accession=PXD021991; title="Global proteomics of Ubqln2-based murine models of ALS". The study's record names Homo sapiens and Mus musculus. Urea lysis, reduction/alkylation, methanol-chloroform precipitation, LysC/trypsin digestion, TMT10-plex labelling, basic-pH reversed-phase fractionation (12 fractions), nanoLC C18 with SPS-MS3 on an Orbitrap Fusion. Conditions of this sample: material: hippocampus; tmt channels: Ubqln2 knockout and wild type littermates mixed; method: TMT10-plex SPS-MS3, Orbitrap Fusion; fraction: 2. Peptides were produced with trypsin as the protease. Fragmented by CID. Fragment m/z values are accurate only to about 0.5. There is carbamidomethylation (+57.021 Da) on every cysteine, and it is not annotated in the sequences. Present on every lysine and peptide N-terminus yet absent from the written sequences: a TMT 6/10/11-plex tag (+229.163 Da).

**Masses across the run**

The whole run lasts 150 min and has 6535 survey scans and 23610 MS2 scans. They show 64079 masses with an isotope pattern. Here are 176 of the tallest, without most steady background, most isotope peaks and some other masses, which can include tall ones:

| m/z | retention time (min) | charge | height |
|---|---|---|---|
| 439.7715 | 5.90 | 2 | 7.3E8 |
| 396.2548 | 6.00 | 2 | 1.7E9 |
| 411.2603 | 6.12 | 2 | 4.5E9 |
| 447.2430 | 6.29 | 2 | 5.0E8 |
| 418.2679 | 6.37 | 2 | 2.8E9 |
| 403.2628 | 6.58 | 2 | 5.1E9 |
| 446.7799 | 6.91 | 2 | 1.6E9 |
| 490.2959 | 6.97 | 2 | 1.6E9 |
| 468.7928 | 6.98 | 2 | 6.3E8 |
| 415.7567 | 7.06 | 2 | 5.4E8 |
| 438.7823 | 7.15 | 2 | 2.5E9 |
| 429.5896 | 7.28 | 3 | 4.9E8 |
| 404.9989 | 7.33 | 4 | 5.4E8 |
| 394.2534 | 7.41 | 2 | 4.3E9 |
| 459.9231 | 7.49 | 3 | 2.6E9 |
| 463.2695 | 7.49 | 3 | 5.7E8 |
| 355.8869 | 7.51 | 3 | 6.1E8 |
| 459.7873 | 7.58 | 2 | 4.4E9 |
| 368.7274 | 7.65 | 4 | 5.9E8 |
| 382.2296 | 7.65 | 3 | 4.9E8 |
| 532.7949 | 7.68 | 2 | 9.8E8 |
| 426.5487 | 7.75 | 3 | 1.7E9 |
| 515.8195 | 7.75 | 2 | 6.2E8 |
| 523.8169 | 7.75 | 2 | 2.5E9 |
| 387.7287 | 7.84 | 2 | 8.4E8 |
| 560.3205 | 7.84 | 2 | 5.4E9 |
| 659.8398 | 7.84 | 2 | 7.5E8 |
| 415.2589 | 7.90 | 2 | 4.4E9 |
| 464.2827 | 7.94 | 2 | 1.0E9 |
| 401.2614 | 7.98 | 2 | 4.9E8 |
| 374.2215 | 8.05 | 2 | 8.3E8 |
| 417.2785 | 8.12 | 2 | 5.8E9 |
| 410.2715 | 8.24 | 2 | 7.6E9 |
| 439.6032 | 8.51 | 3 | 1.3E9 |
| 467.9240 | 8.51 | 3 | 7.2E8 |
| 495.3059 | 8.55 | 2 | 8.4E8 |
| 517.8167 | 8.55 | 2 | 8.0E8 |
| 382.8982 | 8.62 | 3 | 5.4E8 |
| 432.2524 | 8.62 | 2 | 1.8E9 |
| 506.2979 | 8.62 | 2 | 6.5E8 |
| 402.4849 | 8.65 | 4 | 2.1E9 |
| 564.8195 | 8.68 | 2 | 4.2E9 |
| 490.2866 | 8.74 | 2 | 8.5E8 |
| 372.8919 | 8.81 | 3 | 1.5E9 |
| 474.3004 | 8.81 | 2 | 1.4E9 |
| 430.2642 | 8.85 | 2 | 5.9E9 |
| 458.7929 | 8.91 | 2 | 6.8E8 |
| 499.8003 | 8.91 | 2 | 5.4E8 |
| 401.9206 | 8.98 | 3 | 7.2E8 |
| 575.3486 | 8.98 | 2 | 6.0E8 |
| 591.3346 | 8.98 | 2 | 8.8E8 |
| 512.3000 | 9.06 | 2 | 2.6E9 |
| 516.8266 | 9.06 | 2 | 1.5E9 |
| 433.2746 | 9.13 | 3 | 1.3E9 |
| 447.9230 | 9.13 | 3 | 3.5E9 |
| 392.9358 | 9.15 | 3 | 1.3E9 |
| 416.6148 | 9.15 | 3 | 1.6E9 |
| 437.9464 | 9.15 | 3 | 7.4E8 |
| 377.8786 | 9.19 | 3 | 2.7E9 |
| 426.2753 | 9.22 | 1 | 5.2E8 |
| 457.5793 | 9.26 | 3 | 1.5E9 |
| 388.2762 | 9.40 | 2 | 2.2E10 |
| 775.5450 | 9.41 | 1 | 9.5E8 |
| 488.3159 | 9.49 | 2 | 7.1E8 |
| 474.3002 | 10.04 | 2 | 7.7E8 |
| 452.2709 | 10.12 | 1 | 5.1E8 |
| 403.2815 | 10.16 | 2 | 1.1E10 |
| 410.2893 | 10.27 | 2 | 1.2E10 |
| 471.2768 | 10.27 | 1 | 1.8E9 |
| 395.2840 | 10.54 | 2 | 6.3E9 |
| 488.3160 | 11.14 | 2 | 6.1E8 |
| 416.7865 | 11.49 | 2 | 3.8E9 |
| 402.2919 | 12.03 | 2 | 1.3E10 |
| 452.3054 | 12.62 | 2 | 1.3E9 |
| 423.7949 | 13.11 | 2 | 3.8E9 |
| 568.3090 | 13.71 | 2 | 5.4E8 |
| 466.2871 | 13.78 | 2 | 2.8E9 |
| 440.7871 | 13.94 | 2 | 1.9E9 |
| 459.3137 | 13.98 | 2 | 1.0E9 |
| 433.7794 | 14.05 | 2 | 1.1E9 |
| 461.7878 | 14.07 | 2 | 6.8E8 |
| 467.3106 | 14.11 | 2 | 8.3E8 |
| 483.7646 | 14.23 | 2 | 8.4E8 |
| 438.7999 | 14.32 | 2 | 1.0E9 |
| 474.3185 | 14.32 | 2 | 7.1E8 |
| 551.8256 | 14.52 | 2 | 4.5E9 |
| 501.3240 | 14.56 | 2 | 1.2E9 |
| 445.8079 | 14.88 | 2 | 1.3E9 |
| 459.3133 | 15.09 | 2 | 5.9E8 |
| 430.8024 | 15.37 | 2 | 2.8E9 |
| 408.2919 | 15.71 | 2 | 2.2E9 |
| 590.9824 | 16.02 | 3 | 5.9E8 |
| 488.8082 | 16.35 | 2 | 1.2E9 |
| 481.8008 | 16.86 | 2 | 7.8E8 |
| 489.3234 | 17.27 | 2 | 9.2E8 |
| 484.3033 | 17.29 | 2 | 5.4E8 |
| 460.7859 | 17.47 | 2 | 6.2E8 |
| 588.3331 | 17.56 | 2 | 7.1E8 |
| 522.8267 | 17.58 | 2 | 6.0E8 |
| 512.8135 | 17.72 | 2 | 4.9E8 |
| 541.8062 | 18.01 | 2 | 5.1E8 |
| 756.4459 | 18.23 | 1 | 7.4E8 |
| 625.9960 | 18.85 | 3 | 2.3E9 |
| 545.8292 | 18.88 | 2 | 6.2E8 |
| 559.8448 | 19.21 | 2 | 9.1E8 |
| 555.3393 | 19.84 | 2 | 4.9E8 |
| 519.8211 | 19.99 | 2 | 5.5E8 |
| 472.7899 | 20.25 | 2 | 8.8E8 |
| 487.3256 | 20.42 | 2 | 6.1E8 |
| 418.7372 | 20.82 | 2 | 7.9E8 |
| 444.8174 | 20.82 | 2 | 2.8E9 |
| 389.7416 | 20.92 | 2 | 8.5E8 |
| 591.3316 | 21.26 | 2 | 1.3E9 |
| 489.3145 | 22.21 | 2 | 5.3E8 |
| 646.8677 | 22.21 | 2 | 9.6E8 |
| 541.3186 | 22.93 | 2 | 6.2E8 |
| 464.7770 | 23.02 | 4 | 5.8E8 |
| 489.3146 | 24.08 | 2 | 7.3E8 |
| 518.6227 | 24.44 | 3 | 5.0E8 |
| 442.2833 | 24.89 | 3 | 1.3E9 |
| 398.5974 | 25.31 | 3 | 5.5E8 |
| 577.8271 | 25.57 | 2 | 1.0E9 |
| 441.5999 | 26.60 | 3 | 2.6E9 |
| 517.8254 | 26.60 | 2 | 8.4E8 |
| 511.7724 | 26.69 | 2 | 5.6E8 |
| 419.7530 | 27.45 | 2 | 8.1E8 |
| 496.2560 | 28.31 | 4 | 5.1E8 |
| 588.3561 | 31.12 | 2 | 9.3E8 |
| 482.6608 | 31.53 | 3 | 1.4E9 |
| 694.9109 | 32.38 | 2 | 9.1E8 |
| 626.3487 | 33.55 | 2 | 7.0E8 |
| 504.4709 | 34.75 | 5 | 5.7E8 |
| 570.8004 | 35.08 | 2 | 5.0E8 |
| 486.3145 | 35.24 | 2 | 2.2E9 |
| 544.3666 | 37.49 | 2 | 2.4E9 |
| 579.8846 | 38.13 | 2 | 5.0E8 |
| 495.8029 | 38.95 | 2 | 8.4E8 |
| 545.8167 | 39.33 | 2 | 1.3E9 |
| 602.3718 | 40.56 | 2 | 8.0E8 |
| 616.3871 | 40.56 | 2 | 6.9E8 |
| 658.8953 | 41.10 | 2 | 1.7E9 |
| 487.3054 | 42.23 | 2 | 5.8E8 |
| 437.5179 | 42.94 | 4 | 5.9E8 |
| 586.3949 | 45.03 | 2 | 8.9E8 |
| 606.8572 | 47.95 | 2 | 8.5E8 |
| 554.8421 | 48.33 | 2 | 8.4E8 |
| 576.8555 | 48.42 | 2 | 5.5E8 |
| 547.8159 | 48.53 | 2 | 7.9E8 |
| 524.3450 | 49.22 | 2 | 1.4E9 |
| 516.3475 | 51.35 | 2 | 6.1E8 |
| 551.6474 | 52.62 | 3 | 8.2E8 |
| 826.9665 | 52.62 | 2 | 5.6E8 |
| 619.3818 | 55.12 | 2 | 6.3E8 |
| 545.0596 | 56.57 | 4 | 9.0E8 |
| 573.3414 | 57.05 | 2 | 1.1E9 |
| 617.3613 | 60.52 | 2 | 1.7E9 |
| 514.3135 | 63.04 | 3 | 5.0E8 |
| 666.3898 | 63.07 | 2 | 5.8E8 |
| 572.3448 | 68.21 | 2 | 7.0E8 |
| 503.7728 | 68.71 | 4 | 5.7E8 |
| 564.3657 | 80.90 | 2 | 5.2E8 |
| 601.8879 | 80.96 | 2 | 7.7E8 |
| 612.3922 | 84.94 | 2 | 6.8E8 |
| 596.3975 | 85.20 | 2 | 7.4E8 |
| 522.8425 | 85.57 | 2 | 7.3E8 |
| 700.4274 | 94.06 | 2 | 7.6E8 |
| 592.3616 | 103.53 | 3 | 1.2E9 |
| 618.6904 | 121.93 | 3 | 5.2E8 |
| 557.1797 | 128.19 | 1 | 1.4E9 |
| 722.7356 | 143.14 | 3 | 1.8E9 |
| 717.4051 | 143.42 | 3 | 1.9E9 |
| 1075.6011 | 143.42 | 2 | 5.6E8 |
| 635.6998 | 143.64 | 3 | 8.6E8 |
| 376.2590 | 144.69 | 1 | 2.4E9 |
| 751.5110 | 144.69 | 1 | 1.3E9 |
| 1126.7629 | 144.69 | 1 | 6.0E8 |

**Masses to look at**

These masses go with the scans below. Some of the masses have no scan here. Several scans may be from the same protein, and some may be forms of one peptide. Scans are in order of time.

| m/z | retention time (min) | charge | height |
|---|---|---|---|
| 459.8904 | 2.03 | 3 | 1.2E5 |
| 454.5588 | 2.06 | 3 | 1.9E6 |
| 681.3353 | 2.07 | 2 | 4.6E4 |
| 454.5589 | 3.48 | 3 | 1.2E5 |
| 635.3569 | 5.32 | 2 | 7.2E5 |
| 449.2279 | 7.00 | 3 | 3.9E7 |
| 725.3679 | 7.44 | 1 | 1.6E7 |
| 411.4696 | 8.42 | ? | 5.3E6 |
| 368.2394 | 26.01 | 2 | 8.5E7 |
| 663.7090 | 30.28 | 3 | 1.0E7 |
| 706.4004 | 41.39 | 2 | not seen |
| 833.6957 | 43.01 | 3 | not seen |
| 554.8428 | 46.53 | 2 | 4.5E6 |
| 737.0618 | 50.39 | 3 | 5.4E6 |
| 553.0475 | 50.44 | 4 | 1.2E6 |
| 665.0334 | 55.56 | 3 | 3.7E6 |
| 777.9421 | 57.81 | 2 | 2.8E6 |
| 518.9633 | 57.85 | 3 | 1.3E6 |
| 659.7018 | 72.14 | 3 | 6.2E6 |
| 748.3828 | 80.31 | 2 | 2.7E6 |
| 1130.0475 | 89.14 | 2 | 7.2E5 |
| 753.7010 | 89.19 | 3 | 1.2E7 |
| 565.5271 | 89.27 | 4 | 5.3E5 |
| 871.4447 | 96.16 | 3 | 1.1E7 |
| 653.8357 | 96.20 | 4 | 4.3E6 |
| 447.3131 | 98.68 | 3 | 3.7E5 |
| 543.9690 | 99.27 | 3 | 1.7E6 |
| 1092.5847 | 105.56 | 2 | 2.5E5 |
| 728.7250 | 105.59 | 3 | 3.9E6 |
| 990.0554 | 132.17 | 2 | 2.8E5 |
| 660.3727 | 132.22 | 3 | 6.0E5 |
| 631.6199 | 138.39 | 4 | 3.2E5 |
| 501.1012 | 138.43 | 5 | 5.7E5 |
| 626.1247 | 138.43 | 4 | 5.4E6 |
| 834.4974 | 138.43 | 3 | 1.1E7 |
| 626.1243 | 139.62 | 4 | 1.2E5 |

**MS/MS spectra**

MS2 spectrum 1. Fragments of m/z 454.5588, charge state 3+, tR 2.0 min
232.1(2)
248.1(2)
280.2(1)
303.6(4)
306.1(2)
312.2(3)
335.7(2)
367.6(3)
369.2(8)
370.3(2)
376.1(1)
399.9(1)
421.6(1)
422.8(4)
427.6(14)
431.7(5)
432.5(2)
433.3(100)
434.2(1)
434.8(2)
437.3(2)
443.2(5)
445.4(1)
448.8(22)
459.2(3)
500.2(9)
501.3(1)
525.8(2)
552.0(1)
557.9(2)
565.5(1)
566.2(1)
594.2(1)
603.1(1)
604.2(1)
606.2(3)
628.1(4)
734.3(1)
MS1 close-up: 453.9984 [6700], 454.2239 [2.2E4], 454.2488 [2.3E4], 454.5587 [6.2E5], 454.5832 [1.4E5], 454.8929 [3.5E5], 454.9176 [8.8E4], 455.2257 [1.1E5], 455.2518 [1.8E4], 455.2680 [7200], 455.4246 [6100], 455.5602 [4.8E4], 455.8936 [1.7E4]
Fragment annotation: 232.1 is y_2; 369.2 is y_3; 500.2 is y_4; 628.1 is y_5; 459.2 is b_2; 606.2 is b_3; 367.6 is b_4++; 431.7 is b_5++; 422.8 is b_5-H2O++; 448.8 is precursor-H2O+++; 370.3 is y_3 13C; 501.3 is y_4 13C
Call: TQM(ox)QQMHGR [secure]
Protein: Ephrin type-A receptor 4 (Epha4, Q03137)

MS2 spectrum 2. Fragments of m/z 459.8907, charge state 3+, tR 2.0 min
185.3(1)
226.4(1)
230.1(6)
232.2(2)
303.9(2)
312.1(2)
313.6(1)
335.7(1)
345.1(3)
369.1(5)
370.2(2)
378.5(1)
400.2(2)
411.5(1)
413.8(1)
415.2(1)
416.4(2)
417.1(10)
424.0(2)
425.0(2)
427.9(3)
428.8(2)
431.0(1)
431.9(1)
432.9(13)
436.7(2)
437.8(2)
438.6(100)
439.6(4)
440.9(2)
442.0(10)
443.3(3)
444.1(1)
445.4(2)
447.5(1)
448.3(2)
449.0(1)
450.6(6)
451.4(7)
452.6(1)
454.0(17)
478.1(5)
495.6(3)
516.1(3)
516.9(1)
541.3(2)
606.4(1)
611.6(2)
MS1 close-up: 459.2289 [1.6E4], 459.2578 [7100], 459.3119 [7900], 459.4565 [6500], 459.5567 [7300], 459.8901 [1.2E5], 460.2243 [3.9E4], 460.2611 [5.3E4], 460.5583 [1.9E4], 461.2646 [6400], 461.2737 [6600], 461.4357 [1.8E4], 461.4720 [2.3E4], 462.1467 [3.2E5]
Compared with scan 1, this peptide measures about 16.00 Da heavier. The peaks in common include scan 1's y_2 and y_3. Moved by the same mass: that scan's y_4 to 516.1.
Fragment annotation: 232.2 is y_2; 369.1 is y_3; 516.1 is y_4; 442.0 is b_2-NH3; 454.0 is precursor-H2O+++; 370.2 is y_3 13C; 516.9 is y_4 13C
Call: TQM(ox)QQM(ox)HGR [secure]
Protein: Ephrin type-A receptor 4 (Epha4, Q03137)

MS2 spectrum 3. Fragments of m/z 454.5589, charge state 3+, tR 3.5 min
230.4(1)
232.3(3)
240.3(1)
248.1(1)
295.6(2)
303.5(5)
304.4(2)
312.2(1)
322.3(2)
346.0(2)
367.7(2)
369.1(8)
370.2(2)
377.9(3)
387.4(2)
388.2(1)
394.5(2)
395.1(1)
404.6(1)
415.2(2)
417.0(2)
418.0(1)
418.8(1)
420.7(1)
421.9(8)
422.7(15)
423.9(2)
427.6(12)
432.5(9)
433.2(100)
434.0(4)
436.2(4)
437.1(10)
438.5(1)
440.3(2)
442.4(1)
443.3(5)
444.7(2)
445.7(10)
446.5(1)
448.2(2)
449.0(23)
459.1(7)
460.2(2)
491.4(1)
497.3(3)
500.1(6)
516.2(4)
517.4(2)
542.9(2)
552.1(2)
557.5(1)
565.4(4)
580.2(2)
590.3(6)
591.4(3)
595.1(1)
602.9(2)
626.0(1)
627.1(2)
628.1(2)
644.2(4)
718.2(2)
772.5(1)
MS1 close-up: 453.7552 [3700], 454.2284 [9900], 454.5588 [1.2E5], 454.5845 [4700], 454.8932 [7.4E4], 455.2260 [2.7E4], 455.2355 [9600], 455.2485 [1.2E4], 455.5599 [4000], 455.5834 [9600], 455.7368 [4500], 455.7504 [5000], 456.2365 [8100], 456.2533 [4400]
Fragment annotation: 369.1 is y_3; 644.2 is y_5; 459.1 is b_2; 590.3 is b_3; 718.2 is b_4; 497.3 is b_6++; 370.2 is y_3 13C; 460.2 is b_2 13C; 591.4 is b_3 13C
Call: TQMQQM(ox)HGR [secure]
Protein: Ephrin type-A receptor 4 (Epha4, Q03137)

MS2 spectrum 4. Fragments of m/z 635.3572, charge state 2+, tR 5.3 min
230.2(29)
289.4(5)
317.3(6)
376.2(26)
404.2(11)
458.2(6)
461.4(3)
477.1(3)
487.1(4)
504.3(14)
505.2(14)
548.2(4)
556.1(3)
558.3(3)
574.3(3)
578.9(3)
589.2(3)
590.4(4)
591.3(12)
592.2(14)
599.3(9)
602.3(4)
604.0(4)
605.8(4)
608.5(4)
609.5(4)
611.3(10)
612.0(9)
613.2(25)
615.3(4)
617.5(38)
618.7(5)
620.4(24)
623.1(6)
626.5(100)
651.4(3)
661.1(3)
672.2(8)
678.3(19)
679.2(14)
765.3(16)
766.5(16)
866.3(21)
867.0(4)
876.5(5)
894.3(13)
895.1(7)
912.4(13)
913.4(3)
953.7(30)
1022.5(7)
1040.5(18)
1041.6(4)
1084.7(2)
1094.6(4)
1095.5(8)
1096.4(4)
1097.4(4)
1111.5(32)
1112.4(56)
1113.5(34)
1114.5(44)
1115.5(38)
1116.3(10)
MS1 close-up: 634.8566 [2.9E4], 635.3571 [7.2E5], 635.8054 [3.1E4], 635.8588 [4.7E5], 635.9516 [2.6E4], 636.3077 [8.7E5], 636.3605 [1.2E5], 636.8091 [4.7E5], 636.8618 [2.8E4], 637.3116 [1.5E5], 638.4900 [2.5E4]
Fragment annotation: 376.2 is y_1; 504.3 is y_2; 591.3 is y_3; 678.3 is y_4; 765.3 is y_5; 866.3 is y_6; 404.2 is b_2; 505.2 is b_3; 592.2 is b_4; 894.3 is b_7; 626.5 is precursor-H2O++
Call: SSTSSSQK [secure]
Protein: Calmodulin-regulated spectrin-associated protein 1 (Camsap1, A2AHC3)

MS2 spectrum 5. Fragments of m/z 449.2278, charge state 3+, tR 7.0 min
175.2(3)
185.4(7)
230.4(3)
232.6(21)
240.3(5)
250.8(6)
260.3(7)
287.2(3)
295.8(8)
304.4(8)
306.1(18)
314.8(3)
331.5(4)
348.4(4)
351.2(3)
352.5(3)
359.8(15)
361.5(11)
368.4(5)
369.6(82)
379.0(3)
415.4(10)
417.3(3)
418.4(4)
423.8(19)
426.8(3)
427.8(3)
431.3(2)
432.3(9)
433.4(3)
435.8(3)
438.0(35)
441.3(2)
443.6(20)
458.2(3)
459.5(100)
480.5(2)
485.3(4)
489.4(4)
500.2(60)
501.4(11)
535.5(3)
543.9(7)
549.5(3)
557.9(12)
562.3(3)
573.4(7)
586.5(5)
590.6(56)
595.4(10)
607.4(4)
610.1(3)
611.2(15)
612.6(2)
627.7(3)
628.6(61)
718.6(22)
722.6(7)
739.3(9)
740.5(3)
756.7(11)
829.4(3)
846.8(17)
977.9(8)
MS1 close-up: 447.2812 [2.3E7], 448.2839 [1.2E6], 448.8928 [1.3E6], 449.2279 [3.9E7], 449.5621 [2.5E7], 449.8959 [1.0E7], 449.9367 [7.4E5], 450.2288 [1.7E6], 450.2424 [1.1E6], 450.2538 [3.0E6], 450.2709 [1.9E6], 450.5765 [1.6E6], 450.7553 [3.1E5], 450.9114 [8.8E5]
Relative to scan 1, this peptide measures about 15.99 Da lighter. Recurring here: scan 1's b_2, y_2, y_3 and y_5. Shifted by that mass, divided by the ion's charge: that scan's b_3 to 590.6, b_4++ to 359.8, b_5++ to 423.8.
Fragment annotation: 232.6 is y_2; 369.6 is y_3; 628.6 is y_5; 756.7 is y_6; 379.0 is y_6++; 331.5 is b_1; 459.5 is b_2; 590.6 is b_3; 718.6 is b_4; 359.8 is b_4++; 846.8 is b_5; 423.8 is b_5++; 977.9 is b_6; 557.9 is b_7++; 443.6 is precursor-H2O+++
Call: TQMQQMHGR [secure]
Protein: Ephrin type-A receptor 4 (Epha4, Q03137)

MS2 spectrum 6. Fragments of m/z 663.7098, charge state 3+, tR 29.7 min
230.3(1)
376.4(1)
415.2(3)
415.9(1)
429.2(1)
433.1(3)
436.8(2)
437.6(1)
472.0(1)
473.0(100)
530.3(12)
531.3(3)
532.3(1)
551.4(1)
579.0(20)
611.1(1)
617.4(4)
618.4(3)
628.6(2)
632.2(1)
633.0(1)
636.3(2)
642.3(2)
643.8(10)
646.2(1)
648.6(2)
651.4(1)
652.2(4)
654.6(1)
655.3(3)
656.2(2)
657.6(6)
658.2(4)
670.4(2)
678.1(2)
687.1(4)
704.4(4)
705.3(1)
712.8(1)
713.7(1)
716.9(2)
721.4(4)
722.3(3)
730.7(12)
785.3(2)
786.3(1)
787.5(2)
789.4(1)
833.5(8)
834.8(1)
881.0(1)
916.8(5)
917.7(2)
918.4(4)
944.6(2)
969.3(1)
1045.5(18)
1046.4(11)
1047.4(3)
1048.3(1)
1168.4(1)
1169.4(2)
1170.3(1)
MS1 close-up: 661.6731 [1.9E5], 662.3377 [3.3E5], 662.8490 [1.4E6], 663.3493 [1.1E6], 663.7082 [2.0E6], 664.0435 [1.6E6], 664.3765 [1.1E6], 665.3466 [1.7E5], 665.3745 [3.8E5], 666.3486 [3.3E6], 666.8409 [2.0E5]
Fragment annotation: 530.3 is y_3; 617.4 is y_4; 704.4 is y_5; 833.5 is y_6; 1045.5 is y_8; 944.6 is b_4; 473.0 is b_4++; 579.0 is b_6++; 643.8 is b_7++; 687.1 is b_8++; 730.7 is b_9++; 636.3 is y_10-H2O++; 721.4 is b_9-H2O++; 531.3 is y_3 13C; 705.3 is y_5 13C; 1046.4 is y_8 13C
Call: KLEDPDESSPGK [secure]
Protein: Raftlin-2 (Rftn2, Q8CHX7)

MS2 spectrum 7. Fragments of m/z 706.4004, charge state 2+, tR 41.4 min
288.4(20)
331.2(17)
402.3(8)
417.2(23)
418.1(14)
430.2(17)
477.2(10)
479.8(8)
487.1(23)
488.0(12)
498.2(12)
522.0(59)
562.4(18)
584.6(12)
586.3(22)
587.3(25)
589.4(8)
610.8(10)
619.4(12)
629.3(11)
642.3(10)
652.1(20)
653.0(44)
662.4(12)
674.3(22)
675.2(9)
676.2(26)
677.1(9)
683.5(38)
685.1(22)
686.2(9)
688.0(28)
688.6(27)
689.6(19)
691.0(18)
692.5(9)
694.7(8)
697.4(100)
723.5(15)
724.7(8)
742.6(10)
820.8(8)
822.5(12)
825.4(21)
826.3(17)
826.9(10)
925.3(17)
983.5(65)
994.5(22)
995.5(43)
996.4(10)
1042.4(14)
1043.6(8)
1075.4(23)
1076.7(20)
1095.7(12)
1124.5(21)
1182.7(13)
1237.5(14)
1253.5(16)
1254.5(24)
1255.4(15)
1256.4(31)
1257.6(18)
Fragment annotation: 288.4 is y_2; 417.2 is y_3; 589.4 is y_5; 825.4 is y_7; 487.1 is b_3; 586.3 is b_4; 723.5 is b_5; 822.5 is b_6; 994.5 is b_8; 724.7 is b_5 13C
Call: SGLVHVGDELR isolated at M+1 [secure]
Protein: MAGUK p55 subfamily member 3 (Mpp3, O88910)

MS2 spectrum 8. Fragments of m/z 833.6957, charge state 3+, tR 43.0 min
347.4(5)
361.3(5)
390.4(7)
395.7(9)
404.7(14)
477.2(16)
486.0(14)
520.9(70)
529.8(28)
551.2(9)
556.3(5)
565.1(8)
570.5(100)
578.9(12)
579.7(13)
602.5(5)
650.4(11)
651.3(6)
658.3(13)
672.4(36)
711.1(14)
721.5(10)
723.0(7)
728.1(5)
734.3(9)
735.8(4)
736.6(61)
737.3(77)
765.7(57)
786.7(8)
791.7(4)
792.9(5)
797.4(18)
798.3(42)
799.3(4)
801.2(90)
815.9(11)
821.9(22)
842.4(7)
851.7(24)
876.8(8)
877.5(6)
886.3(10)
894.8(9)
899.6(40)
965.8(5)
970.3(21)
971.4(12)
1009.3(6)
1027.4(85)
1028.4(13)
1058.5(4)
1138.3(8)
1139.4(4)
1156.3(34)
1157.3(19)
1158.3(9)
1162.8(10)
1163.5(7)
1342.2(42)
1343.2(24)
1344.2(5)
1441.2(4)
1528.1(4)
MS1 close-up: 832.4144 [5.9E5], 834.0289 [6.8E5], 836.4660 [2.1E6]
Fragment annotation: 551.2 is y_4; 711.1 is y_5; 798.3 is y_6; 899.6 is y_7; 970.3 is y_8; 1027.4 is y_9; 1156.3 is y_10; 578.9 is y_10++; 1342.2 is y_11; 721.5 is y_12++; 361.3 is b_4++; 404.7 is b_5++; 1058.5 is b_7; 529.8 is b_7++; 579.7 is b_8++; 672.4 is b_9++; 737.3 is b_10++; 765.7 is b_11++; 801.2 is b_12++; 851.7 is b_13++; 894.8 is b_14++; 1162.8 is b_18++; 1009.3 is y_9-H2O; 1138.3 is y_10-H2O; 842.4 is b_13-H2O++; 965.8 is b_15-H2O++; 556.3 is a_3; 486.0 is b_6++ or y_8++; 799.3 is y_6 13C; 1028.4 is y_9 13C; 1139.4 is y_10-H2O 13C; 1343.2 is y_11 13C
Call: CPPHSYSVWEGATSCTCDR [secure]
Protein: Ephrin type-A receptor 4 (Epha4, Q03137)

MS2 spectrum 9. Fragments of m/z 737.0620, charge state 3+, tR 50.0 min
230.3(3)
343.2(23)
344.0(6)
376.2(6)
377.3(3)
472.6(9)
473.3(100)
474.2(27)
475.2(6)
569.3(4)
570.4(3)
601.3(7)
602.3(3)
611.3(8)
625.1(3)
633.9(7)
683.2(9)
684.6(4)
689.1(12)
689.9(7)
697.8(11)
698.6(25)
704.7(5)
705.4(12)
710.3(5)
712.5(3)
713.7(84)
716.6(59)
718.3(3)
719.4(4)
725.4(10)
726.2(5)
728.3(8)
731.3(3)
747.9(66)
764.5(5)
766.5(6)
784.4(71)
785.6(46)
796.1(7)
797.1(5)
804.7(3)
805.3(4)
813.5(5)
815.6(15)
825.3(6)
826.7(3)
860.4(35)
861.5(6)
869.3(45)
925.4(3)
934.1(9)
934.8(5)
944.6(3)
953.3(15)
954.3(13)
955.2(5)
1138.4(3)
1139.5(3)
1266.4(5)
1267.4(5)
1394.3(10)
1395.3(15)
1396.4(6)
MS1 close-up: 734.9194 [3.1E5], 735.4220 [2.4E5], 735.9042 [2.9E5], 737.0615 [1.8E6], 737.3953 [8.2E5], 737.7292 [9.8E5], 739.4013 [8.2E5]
Fragment annotation: 376.2 is y_1; 473.3 is y_2; 601.3 is y_3; 716.6 is y_4; 815.6 is y_5; 472.6 is y_6++; 713.7 is y_10++; 934.1 is y_14++; 343.2 is b_1; 569.3 is b_3; 683.2 is b_4; 784.4 is b_5; 1138.4 is b_8; 633.9 is b_9++; 697.8 is b_10++; 869.3 is b_13++; 689.1 is b_10-H2O++; 474.2 is y_2 13C; 602.3 is y_3 13C; 785.6 is b_5 13C; 1139.5 is b_8 13C
Call: LPENTPPCQQVDQPK [secure]
Protein: mRNA cap guanine-N(7) methyltransferase (Rnmt, Q9D0L8)

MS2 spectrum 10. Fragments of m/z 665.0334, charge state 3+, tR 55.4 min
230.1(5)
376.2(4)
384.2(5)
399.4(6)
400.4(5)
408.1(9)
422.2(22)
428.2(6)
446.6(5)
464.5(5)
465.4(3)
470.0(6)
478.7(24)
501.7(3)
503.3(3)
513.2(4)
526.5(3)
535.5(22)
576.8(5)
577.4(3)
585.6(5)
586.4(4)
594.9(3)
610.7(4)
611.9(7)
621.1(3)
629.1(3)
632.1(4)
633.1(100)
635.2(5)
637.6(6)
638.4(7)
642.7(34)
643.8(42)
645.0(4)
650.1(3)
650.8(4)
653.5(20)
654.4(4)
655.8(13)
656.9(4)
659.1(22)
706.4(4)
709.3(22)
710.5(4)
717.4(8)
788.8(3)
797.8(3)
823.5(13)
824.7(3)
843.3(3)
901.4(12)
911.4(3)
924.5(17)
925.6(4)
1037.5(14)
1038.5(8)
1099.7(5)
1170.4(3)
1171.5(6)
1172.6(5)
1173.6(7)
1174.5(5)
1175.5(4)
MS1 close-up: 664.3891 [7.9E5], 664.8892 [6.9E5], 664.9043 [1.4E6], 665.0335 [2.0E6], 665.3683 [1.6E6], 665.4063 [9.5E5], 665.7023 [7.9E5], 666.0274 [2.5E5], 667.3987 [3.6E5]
Fragment annotation: 513.2 is y_4; 709.3 is y_6; 823.5 is y_7; 924.5 is y_8; 1037.5 is y_9; 706.4 is b_5; 843.3 is b_6; 422.2 is b_6++; 478.7 is b_7++; 535.5 is b_8++; 1170.4 is b_9; 642.7 is b_10++; 901.4 is b_15-NH3++ or b_15-H2O++; 659.1 is precursor-H2O+++; 710.5 is y_6 13C; 824.7 is y_7 13C; 925.6 is y_8 13C; 1038.5 is y_9 13C
Call: GTM(ox)GNHLLTNPVLQPR [secure]
Protein: Adhesion G protein-coupled receptor L1 (Adgrl1, Q80TR1)

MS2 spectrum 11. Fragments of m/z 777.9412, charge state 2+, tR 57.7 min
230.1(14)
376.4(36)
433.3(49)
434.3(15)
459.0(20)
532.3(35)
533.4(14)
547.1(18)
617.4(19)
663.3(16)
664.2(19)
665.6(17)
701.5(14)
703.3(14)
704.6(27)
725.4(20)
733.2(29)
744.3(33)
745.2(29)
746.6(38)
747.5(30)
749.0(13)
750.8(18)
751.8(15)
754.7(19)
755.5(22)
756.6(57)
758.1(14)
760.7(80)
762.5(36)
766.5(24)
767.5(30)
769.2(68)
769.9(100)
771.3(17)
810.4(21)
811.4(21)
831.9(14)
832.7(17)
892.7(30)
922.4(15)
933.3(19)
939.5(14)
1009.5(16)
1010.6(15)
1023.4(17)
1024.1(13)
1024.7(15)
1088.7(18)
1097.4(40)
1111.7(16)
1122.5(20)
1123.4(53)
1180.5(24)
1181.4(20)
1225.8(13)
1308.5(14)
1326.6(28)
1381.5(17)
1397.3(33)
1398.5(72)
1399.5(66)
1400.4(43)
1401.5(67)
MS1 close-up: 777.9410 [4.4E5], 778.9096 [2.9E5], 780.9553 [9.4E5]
Fragment annotation: 376.4 is y_1; 433.3 is y_2; 532.3 is y_3; 663.3 is y_4; 810.4 is y_5; 1009.5 is y_7; 617.4 is b_4; 892.7 is b_6; 1023.4 is b_7; 1122.5 is b_8; 769.2 is precursor-H2O++; 769.9 is precursor-NH3++; 434.3 is y_2 13C; 533.4 is y_3 13C
Call: TNTAQFMVGK [secure]
Protein: Polyphosphoinositide phosphatase (Fig4, Q91WF7)

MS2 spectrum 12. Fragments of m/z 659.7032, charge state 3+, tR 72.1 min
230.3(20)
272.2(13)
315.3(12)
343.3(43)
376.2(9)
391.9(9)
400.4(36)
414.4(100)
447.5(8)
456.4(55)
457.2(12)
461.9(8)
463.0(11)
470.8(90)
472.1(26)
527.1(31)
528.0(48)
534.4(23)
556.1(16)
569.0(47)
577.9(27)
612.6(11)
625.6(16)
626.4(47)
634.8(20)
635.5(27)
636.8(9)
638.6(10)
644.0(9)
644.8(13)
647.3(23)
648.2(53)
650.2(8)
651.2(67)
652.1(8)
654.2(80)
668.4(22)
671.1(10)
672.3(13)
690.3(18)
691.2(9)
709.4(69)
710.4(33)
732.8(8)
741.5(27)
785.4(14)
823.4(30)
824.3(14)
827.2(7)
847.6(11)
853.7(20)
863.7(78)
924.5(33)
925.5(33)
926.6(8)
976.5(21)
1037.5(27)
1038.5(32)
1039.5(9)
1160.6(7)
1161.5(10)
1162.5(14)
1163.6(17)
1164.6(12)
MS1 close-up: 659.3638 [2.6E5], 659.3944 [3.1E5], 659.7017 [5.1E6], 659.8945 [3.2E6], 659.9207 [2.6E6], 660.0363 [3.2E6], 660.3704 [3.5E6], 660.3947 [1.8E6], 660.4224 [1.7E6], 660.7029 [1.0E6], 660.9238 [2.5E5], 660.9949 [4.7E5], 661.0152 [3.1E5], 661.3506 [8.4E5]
Relative to scan 10, the neutral mass is about 15.99 Da lighter. The peaks in common include scan 10's y_6, y_7, y_8 and y_9. Shifted by that mass, divided by the ion's charge: that scan's b_5 to 690.3, b_6 to 827.2, b_6++ to 414.4, b_7++ to 470.8, b_8++ to 527.1.
Fragment annotation: 272.2 is y_2; 400.4 is y_3; 709.4 is y_6; 823.4 is y_7; 924.5 is y_8; 463.0 is y_8++; 1037.5 is y_9; 644.8 is y_11++; 690.3 is b_5; 827.2 is b_6; 414.4 is b_6++; 470.8 is b_7++; 527.1 is b_8++; 577.9 is b_9++; 634.8 is b_10++; 732.8 is b_12++; 853.7 is b_14++; 672.3 is b_5-H2O; 691.2 is b_5 13C; 710.4 is y_6 13C; 824.3 is y_7 13C
Call: GTMGNHLLTNPVLQPR [secure]
Protein: Adhesion G protein-coupled receptor L1 (Adgrl1, Q80TR1)

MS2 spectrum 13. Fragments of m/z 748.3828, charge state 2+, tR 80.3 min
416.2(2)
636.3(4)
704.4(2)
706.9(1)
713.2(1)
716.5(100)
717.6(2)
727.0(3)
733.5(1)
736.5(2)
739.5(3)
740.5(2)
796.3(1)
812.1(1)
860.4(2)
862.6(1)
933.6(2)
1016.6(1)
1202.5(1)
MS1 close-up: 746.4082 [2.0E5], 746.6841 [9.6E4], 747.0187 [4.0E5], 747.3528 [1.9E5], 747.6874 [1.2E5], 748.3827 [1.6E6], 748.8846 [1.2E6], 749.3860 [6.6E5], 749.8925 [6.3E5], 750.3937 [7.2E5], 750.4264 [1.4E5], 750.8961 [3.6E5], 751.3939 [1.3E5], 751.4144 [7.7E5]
Fragment annotation: 636.3 is y_5; 416.2 is b_1; 860.4 is b_5; 739.5 is precursor-H2O++
Call: WM(ox)APESINFR [uncertain]; WMSPESINFR [outside chance]
Protein: Focal adhesion kinase 1 (Ptk2, P34152), if the peptide is right

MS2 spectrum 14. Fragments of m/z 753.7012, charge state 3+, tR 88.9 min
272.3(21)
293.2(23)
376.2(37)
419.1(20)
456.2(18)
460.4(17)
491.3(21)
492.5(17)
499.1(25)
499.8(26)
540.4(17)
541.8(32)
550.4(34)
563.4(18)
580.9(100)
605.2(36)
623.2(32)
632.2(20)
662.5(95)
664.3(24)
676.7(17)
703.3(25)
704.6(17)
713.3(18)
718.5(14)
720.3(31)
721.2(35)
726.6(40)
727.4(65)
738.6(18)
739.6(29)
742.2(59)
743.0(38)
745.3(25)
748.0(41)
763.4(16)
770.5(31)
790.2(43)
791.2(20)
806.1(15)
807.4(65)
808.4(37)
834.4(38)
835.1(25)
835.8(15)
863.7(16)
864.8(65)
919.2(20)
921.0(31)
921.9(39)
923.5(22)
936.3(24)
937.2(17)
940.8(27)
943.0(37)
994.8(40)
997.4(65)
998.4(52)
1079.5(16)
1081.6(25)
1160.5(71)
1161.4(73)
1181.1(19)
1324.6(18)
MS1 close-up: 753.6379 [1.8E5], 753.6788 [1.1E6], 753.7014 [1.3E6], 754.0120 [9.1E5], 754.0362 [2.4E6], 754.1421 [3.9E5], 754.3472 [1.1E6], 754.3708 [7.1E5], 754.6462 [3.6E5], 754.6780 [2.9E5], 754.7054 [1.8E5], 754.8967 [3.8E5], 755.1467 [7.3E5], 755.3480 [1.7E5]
Fragment annotation: 376.2 is y_1; 491.3 is y_2; 605.2 is y_3; 720.3 is y_4; 807.4 is y_5; 936.3 is y_6; 550.4 is y_7++; 632.2 is y_8++; 713.3 is y_9++; 721.2 is b_4; 834.4 is b_5; 997.4 is b_6; 1160.5 is b_7; 580.9 is b_7++; 662.5 is b_8++; 726.6 is b_9++; 770.5 is b_10++; 703.3 is b_4-H2O or y_4-NH3; 808.4 is y_5 13C; 937.2 is y_6 13C; 998.4 is b_6 13C
Call: ETFNLYYYESDNDK [secure]
Protein: Ephrin type-A receptor 4 (Epha4, Q03137)

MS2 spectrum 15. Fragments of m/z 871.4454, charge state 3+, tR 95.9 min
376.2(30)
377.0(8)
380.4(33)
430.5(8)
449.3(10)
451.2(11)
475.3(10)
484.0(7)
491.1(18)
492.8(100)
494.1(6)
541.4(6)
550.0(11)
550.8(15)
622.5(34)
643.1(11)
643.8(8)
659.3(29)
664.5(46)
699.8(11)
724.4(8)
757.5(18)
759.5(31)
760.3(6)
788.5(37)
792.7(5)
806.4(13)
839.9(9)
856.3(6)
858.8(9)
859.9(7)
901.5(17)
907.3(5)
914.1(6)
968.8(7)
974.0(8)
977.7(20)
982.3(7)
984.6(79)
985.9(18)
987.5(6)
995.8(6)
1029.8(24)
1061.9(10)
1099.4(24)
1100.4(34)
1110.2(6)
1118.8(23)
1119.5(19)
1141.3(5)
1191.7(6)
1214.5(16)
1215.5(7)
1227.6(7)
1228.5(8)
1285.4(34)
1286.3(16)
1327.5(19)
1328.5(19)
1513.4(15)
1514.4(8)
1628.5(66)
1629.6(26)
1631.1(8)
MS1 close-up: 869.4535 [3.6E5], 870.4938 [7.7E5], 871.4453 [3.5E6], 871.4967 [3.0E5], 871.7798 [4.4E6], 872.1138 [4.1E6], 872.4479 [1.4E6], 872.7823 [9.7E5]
Fragment annotation: 376.2 is y_1; 491.1 is y_2; 622.5 is y_3; 759.5 is y_4; 380.4 is y_4++; 984.6 is y_6; 492.8 is y_6++; 1099.4 is y_7; 1285.4 is y_8; 699.8 is y_9++; 792.7 is y_11++; 856.3 is y_12++; 977.7 is y_14++; 659.3 is b_4; 788.5 is b_5; 901.5 is b_6; 451.2 is b_6++; 1100.4 is b_8; 1214.5 is b_9; 1327.5 is b_10; 664.5 is b_10++; 757.5 is b_11++; 995.8 is b_15++; 1061.9 is b_16++; 1118.8 is b_17++; 377.0 is y_1 13C; 1215.5 is b_9 13C; 1286.3 is y_8 13C; 1328.5 is b_10 13C
Call: TVNDELQANIWDPQHMDK [secure]
Protein: Protein EFR3 homolog B (Efr3b, Q6ZQ18)

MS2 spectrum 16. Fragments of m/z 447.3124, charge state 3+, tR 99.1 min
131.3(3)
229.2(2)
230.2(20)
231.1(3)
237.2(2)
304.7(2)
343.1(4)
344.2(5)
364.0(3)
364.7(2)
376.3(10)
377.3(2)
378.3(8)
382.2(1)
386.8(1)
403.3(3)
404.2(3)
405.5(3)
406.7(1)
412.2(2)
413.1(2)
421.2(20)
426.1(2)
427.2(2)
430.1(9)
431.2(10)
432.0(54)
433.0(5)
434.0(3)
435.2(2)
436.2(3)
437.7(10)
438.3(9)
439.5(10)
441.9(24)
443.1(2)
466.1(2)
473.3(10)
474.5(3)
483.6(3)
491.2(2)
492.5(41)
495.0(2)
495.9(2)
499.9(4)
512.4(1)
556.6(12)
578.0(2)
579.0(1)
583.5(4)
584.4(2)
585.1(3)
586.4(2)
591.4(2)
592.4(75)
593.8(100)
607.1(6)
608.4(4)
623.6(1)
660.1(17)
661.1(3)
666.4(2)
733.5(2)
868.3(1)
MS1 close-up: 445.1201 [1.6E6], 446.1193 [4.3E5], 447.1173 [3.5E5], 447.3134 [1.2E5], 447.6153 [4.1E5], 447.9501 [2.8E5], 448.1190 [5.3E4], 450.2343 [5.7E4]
Fragment annotation: -
Call: unassigned

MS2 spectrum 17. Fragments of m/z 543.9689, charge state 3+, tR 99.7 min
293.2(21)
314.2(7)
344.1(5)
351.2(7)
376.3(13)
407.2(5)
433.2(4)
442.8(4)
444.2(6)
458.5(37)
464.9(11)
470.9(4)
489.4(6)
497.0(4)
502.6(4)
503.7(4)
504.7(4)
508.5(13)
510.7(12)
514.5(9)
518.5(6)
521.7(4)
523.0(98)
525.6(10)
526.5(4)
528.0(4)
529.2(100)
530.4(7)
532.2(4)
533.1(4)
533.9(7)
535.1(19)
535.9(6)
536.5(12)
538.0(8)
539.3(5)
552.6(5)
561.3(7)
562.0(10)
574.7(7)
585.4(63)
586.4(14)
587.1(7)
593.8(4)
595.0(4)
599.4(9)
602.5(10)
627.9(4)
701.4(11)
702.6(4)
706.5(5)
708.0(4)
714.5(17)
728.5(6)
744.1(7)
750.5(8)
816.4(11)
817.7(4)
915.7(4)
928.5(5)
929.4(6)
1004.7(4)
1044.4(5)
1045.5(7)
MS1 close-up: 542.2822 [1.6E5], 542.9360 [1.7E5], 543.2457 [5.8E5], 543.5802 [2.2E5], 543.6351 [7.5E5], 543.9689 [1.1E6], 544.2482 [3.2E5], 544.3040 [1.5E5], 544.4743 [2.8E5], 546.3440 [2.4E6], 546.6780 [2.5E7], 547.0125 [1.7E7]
Fragment annotation: 585.4 is y_5; 293.2 is y_5++; 714.5 is y_6; 928.5 is y_8; 464.9 is y_8++; 514.5 is y_9++; 489.4 is b_2; 602.5 is b_3; 701.4 is b_4; 816.4 is b_5; 915.7 is b_6; 458.5 is b_6++; 523.0 is b_7++; 562.0 is y_10-H2O++; 586.4 is y_5 13C; 702.6 is b_4 13C
Call: VCLVDVEPEALR isolated at M+1 [secure]
Protein: MAGUK p55 subfamily member 3 (Mpp3, O88910)

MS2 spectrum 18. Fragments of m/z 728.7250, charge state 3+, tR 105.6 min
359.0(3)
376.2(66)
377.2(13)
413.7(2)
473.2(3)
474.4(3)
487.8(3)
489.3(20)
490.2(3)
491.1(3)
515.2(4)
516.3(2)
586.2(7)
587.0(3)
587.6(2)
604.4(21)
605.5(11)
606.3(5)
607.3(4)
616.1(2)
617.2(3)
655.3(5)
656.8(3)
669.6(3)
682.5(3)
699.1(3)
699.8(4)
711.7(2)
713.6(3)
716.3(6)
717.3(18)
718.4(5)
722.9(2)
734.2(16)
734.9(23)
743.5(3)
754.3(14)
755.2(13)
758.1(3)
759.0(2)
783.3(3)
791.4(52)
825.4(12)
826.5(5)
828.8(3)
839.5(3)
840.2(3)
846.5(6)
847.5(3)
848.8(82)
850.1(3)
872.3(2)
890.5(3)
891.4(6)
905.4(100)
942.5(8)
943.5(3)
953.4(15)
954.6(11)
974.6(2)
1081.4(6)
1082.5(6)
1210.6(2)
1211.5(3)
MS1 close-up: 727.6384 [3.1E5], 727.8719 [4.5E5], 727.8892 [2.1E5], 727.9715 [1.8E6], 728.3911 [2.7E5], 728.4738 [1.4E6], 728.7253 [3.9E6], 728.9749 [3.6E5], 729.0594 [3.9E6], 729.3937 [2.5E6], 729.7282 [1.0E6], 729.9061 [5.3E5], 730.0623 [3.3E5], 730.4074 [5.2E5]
Fragment annotation: 376.2 is y_1; 489.3 is y_2; 604.4 is y_3; 717.3 is y_4; 846.5 is y_5; 974.6 is y_6; 487.8 is y_6++; 655.3 is b_3; 754.3 is b_4; 825.4 is b_5; 953.4 is b_6; 1210.6 is b_8; 734.2 is b_10++; 848.8 is b_12++; 905.4 is b_13++; 490.2 is y_2 13C; 605.5 is y_3 13C; 718.4 is y_4 13C; 826.5 is b_5 13C; 847.5 is y_5 13C
Call: FDYVAQQEQELDIK [secure]
Protein: SH2/SH3 adapter protein Nck1 (Nck1, Q99M51)

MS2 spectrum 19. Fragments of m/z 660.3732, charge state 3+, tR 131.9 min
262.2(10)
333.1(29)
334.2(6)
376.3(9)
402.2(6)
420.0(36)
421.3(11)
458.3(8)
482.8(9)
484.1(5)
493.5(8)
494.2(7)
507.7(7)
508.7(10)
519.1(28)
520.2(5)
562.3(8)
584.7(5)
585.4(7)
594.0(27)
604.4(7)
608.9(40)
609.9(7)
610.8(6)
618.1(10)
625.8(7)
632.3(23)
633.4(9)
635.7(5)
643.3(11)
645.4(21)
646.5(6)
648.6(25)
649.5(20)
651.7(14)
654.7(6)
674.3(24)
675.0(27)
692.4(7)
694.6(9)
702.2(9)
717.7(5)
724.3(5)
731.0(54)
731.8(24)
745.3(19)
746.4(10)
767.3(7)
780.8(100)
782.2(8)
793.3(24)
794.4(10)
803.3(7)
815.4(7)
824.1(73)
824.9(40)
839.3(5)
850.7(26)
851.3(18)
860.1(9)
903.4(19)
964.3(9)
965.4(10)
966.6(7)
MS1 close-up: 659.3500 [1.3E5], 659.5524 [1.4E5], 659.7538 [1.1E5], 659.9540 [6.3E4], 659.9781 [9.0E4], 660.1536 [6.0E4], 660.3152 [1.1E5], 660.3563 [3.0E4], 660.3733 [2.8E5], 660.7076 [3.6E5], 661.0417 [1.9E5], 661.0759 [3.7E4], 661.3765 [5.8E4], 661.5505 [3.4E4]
Fragment annotation: 333.1 is y_3; 420.0 is y_4; 519.1 is y_5; 632.3 is y_6; 745.3 is y_7; 594.0 is y_12++; 458.3 is b_2; 692.4 is b_4; 793.3 is b_5; 731.0 is b_12++; 780.8 is b_13++; 824.1 is b_14++; 903.4 is b_16++; 402.2 is y_4-H2O; 508.7 is b_8-H2O++; 608.9 is b_10-H2O++; 674.3 is b_4-H2O or b_11++; 520.2 is y_5 13C; 633.4 is y_6 13C; 746.4 is y_7 13C; 794.4 is b_5 13C
Call: DLSFTPSGSLILVSASR [secure]
Protein: WD repeat and SOCS box-containing protein 2 (Wsb2, O54929)

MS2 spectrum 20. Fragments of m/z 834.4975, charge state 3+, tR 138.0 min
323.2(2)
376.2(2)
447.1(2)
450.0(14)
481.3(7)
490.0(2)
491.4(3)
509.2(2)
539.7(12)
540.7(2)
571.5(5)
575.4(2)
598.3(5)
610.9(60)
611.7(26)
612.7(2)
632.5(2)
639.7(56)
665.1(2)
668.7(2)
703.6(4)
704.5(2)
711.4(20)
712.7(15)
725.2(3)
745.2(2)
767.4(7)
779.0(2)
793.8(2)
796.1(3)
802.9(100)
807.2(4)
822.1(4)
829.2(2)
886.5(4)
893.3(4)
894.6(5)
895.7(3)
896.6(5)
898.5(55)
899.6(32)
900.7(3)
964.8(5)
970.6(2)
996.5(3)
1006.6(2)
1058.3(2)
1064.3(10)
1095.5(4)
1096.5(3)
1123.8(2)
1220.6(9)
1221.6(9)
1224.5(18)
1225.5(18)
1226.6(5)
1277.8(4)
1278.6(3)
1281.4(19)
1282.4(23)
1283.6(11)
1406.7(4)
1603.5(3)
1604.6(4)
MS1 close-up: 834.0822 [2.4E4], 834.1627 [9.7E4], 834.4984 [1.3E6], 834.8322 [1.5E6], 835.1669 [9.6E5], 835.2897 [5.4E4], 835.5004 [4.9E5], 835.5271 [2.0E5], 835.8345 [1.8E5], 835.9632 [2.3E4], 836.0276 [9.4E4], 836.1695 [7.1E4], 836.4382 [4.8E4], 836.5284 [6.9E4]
Fragment annotation: 376.2 is y_1; 447.1 is y_2; 575.4 is y_3; 898.5 is y_6; 450.0 is y_6++; 1123.8 is y_9; 1220.6 is y_10; 610.9 is y_10++; 1277.8 is y_11; 639.7 is y_11++; 1406.7 is y_12; 598.3 is b_4; 711.4 is b_5; 996.5 is b_8; 1095.5 is b_9; 1224.5 is b_10; 1281.4 is b_11; 802.9 is b_15++; 899.6 is y_6 13C; 1096.5 is b_9 13C; 1225.5 is b_10 13C
Call: SPALLPSTVEGPPGAPLLQAK [secure]
Protein: 182 kDa tankyrase-1-binding protein (Tnks1bp1, P58871)

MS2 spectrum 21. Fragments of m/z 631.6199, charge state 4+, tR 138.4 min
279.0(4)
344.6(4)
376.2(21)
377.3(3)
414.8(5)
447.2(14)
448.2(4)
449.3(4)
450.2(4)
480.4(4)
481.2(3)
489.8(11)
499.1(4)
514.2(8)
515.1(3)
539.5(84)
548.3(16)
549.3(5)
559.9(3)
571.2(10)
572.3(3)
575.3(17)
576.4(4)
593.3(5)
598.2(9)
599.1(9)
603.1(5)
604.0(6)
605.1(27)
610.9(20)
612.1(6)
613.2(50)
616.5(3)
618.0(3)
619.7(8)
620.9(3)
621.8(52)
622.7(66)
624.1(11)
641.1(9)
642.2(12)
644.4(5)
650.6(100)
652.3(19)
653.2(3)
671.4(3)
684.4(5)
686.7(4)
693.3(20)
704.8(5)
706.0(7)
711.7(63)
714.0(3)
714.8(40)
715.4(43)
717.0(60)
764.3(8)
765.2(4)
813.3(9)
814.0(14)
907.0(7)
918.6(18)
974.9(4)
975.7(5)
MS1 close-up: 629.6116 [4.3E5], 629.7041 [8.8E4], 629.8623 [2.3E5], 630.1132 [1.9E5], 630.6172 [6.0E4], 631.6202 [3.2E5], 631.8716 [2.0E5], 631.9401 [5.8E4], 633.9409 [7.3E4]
Compared with scan 20, this peptide measures about 21.98 Da heavier. The peaks in common include scan 20's b_4, y_1, y_2, y_3 and y_10++.
Fragment annotation: 376.2 is y_1; 447.2 is y_2; 575.3 is y_3; 344.6 is y_4++; 610.9 is y_10++; 714.8 is y_12++; 907.0 is y_16++; 598.2 is b_4; 548.3 is b_9++; 624.1 is b_10++; 652.3 is b_11++; 813.3 is b_15++; 918.6 is b_17++; 974.9 is b_18++; 671.4 is y_4-NH3; 693.3 is b_5-H2O; 377.3 is y_1 13C; 448.2 is y_2 13C; 576.4 is y_3 13C
Call: SPALLPSTVEGPPGAPLLQAK, carrying a sodium ion in place of a proton (+21.982 Da) at an undetermined site [probable]
Protein: 182 kDa tankyrase-1-binding protein (Tnks1bp1, P58871)

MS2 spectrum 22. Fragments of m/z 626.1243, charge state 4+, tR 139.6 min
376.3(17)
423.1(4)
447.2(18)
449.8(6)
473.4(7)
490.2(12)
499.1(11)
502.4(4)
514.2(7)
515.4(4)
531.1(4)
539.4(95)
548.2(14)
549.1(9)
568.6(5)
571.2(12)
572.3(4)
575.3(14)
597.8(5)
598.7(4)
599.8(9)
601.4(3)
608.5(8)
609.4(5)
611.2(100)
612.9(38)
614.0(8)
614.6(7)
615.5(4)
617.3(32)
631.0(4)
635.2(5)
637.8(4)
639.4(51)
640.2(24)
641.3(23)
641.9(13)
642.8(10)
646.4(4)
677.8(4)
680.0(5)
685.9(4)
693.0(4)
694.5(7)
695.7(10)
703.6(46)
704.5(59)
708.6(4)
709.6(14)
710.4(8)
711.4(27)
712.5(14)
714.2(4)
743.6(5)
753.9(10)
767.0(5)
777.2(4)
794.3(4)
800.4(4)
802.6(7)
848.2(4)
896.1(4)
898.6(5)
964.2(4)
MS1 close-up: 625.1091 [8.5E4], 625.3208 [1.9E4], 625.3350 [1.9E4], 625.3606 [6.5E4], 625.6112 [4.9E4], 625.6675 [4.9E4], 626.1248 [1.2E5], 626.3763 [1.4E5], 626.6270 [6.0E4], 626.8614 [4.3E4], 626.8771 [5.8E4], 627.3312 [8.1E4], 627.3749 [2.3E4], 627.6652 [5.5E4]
The same neutral mass as scan 20, at another charge, but 2 min later. Recurring here: that scan's b_5, y_1, y_2, y_3, y_10++ and y_11++.
Fragment annotation: 376.3 is y_1; 447.2 is y_2; 575.3 is y_3; 611.2 is y_10++; 639.4 is y_11++; 703.6 is y_12++; 753.9 is y_13++; 896.1 is y_16++; 711.4 is b_5; 612.9 is b_10++; 712.5 is b_5 13C
Call: SPALLPSTVEGPPGAPLLQAK [secure]
Protein: 182 kDa tankyrase-1-binding protein (Tnks1bp1, P58871)

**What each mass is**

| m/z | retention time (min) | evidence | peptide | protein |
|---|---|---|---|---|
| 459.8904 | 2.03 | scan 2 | TQM(ox)QQM(ox)HGR | Epha4 |
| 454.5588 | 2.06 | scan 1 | TQM(ox)QQMHGR | Epha4 |
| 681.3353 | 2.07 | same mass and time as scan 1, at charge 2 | TQM(ox)QQMHGR | Epha4 |
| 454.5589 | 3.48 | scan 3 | TQMQQM(ox)HGR | Epha4 |
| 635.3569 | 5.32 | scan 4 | SSTSSSQK | Camsap1 |
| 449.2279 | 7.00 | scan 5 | TQMQQMHGR | Epha4 |
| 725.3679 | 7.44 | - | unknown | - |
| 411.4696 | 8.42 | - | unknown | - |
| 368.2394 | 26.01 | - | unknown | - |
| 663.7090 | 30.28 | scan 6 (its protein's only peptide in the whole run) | KLEDPDESSPGK | Rftn2 (rests on one peptide) |
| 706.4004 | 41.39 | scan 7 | SGLVHVGDELR isolated at M+1 | Mpp3 |
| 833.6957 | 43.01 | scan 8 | CPPHSYSVWEGATSCTCDR | Epha4 |
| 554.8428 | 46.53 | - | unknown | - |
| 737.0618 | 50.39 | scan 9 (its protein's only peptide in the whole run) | LPENTPPCQQVDQPK | Rnmt (rests on one peptide) |
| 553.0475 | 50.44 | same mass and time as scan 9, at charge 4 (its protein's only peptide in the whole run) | LPENTPPCQQVDQPK | Rnmt (rests on one peptide) |
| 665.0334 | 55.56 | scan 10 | GTM(ox)GNHLLTNPVLQPR | Adgrl1 |
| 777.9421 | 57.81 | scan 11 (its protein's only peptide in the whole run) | TNTAQFMVGK | Fig4 (rests on one peptide) |
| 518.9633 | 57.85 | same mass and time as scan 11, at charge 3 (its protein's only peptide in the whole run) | TNTAQFMVGK | Fig4 (rests on one peptide) |
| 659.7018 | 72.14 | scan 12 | GTMGNHLLTNPVLQPR | Adgrl1 |
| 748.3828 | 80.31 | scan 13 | WM(ox)APESINFR (uncertain) | Ptk2, if the peptide is right |
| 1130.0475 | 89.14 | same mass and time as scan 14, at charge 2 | ETFNLYYYESDNDK | Epha4 |
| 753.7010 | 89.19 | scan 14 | ETFNLYYYESDNDK | Epha4 |
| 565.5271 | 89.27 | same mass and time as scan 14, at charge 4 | ETFNLYYYESDNDK | Epha4 |
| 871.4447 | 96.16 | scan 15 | TVNDELQANIWDPQHMDK | Efr3b |
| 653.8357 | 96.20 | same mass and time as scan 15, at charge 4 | TVNDELQANIWDPQHMDK | Efr3b |
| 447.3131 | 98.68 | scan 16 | unknown | - |
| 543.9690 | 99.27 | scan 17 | VCLVDVEPEALR isolated at M+1 | Mpp3 |
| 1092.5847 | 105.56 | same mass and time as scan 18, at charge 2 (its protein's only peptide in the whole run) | FDYVAQQEQELDIK | Nck1 (rests on one peptide) |
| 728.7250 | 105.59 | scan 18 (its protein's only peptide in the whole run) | FDYVAQQEQELDIK | Nck1 (rests on one peptide) |
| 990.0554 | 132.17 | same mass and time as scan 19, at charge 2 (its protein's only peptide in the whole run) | DLSFTPSGSLILVSASR | Wsb2 (rests on one peptide) |
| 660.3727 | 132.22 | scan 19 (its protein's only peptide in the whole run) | DLSFTPSGSLILVSASR | Wsb2 (rests on one peptide) |
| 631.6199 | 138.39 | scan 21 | SPALLPSTVEGPPGAPLLQAK and a sodium ion in place of a proton (+21.982 Da), position not fixed by the fragments | Tnks1bp1 |
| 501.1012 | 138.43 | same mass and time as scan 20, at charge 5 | SPALLPSTVEGPPGAPLLQAK | Tnks1bp1 |
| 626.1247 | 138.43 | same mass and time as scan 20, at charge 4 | SPALLPSTVEGPPGAPLLQAK | Tnks1bp1 |
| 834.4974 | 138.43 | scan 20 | SPALLPSTVEGPPGAPLLQAK | Tnks1bp1 |
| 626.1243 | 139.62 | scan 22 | SPALLPSTVEGPPGAPLLQAK | Tnks1bp1 |

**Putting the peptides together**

- Scans 1, 2, 3, 5, 8 and 14: 3 peptides of Ephrin type-A receptor 4 (Epha4, Q03137). These scans cover residues 120-133, 293-311 and 974-982 of its 986 residues.
- Scans 7 and 17: 2 peptides of MAGUK p55 subfamily member 3 (Mpp3, O88910). These scans cover residues 174-184 and 478-489 of its 568 residues.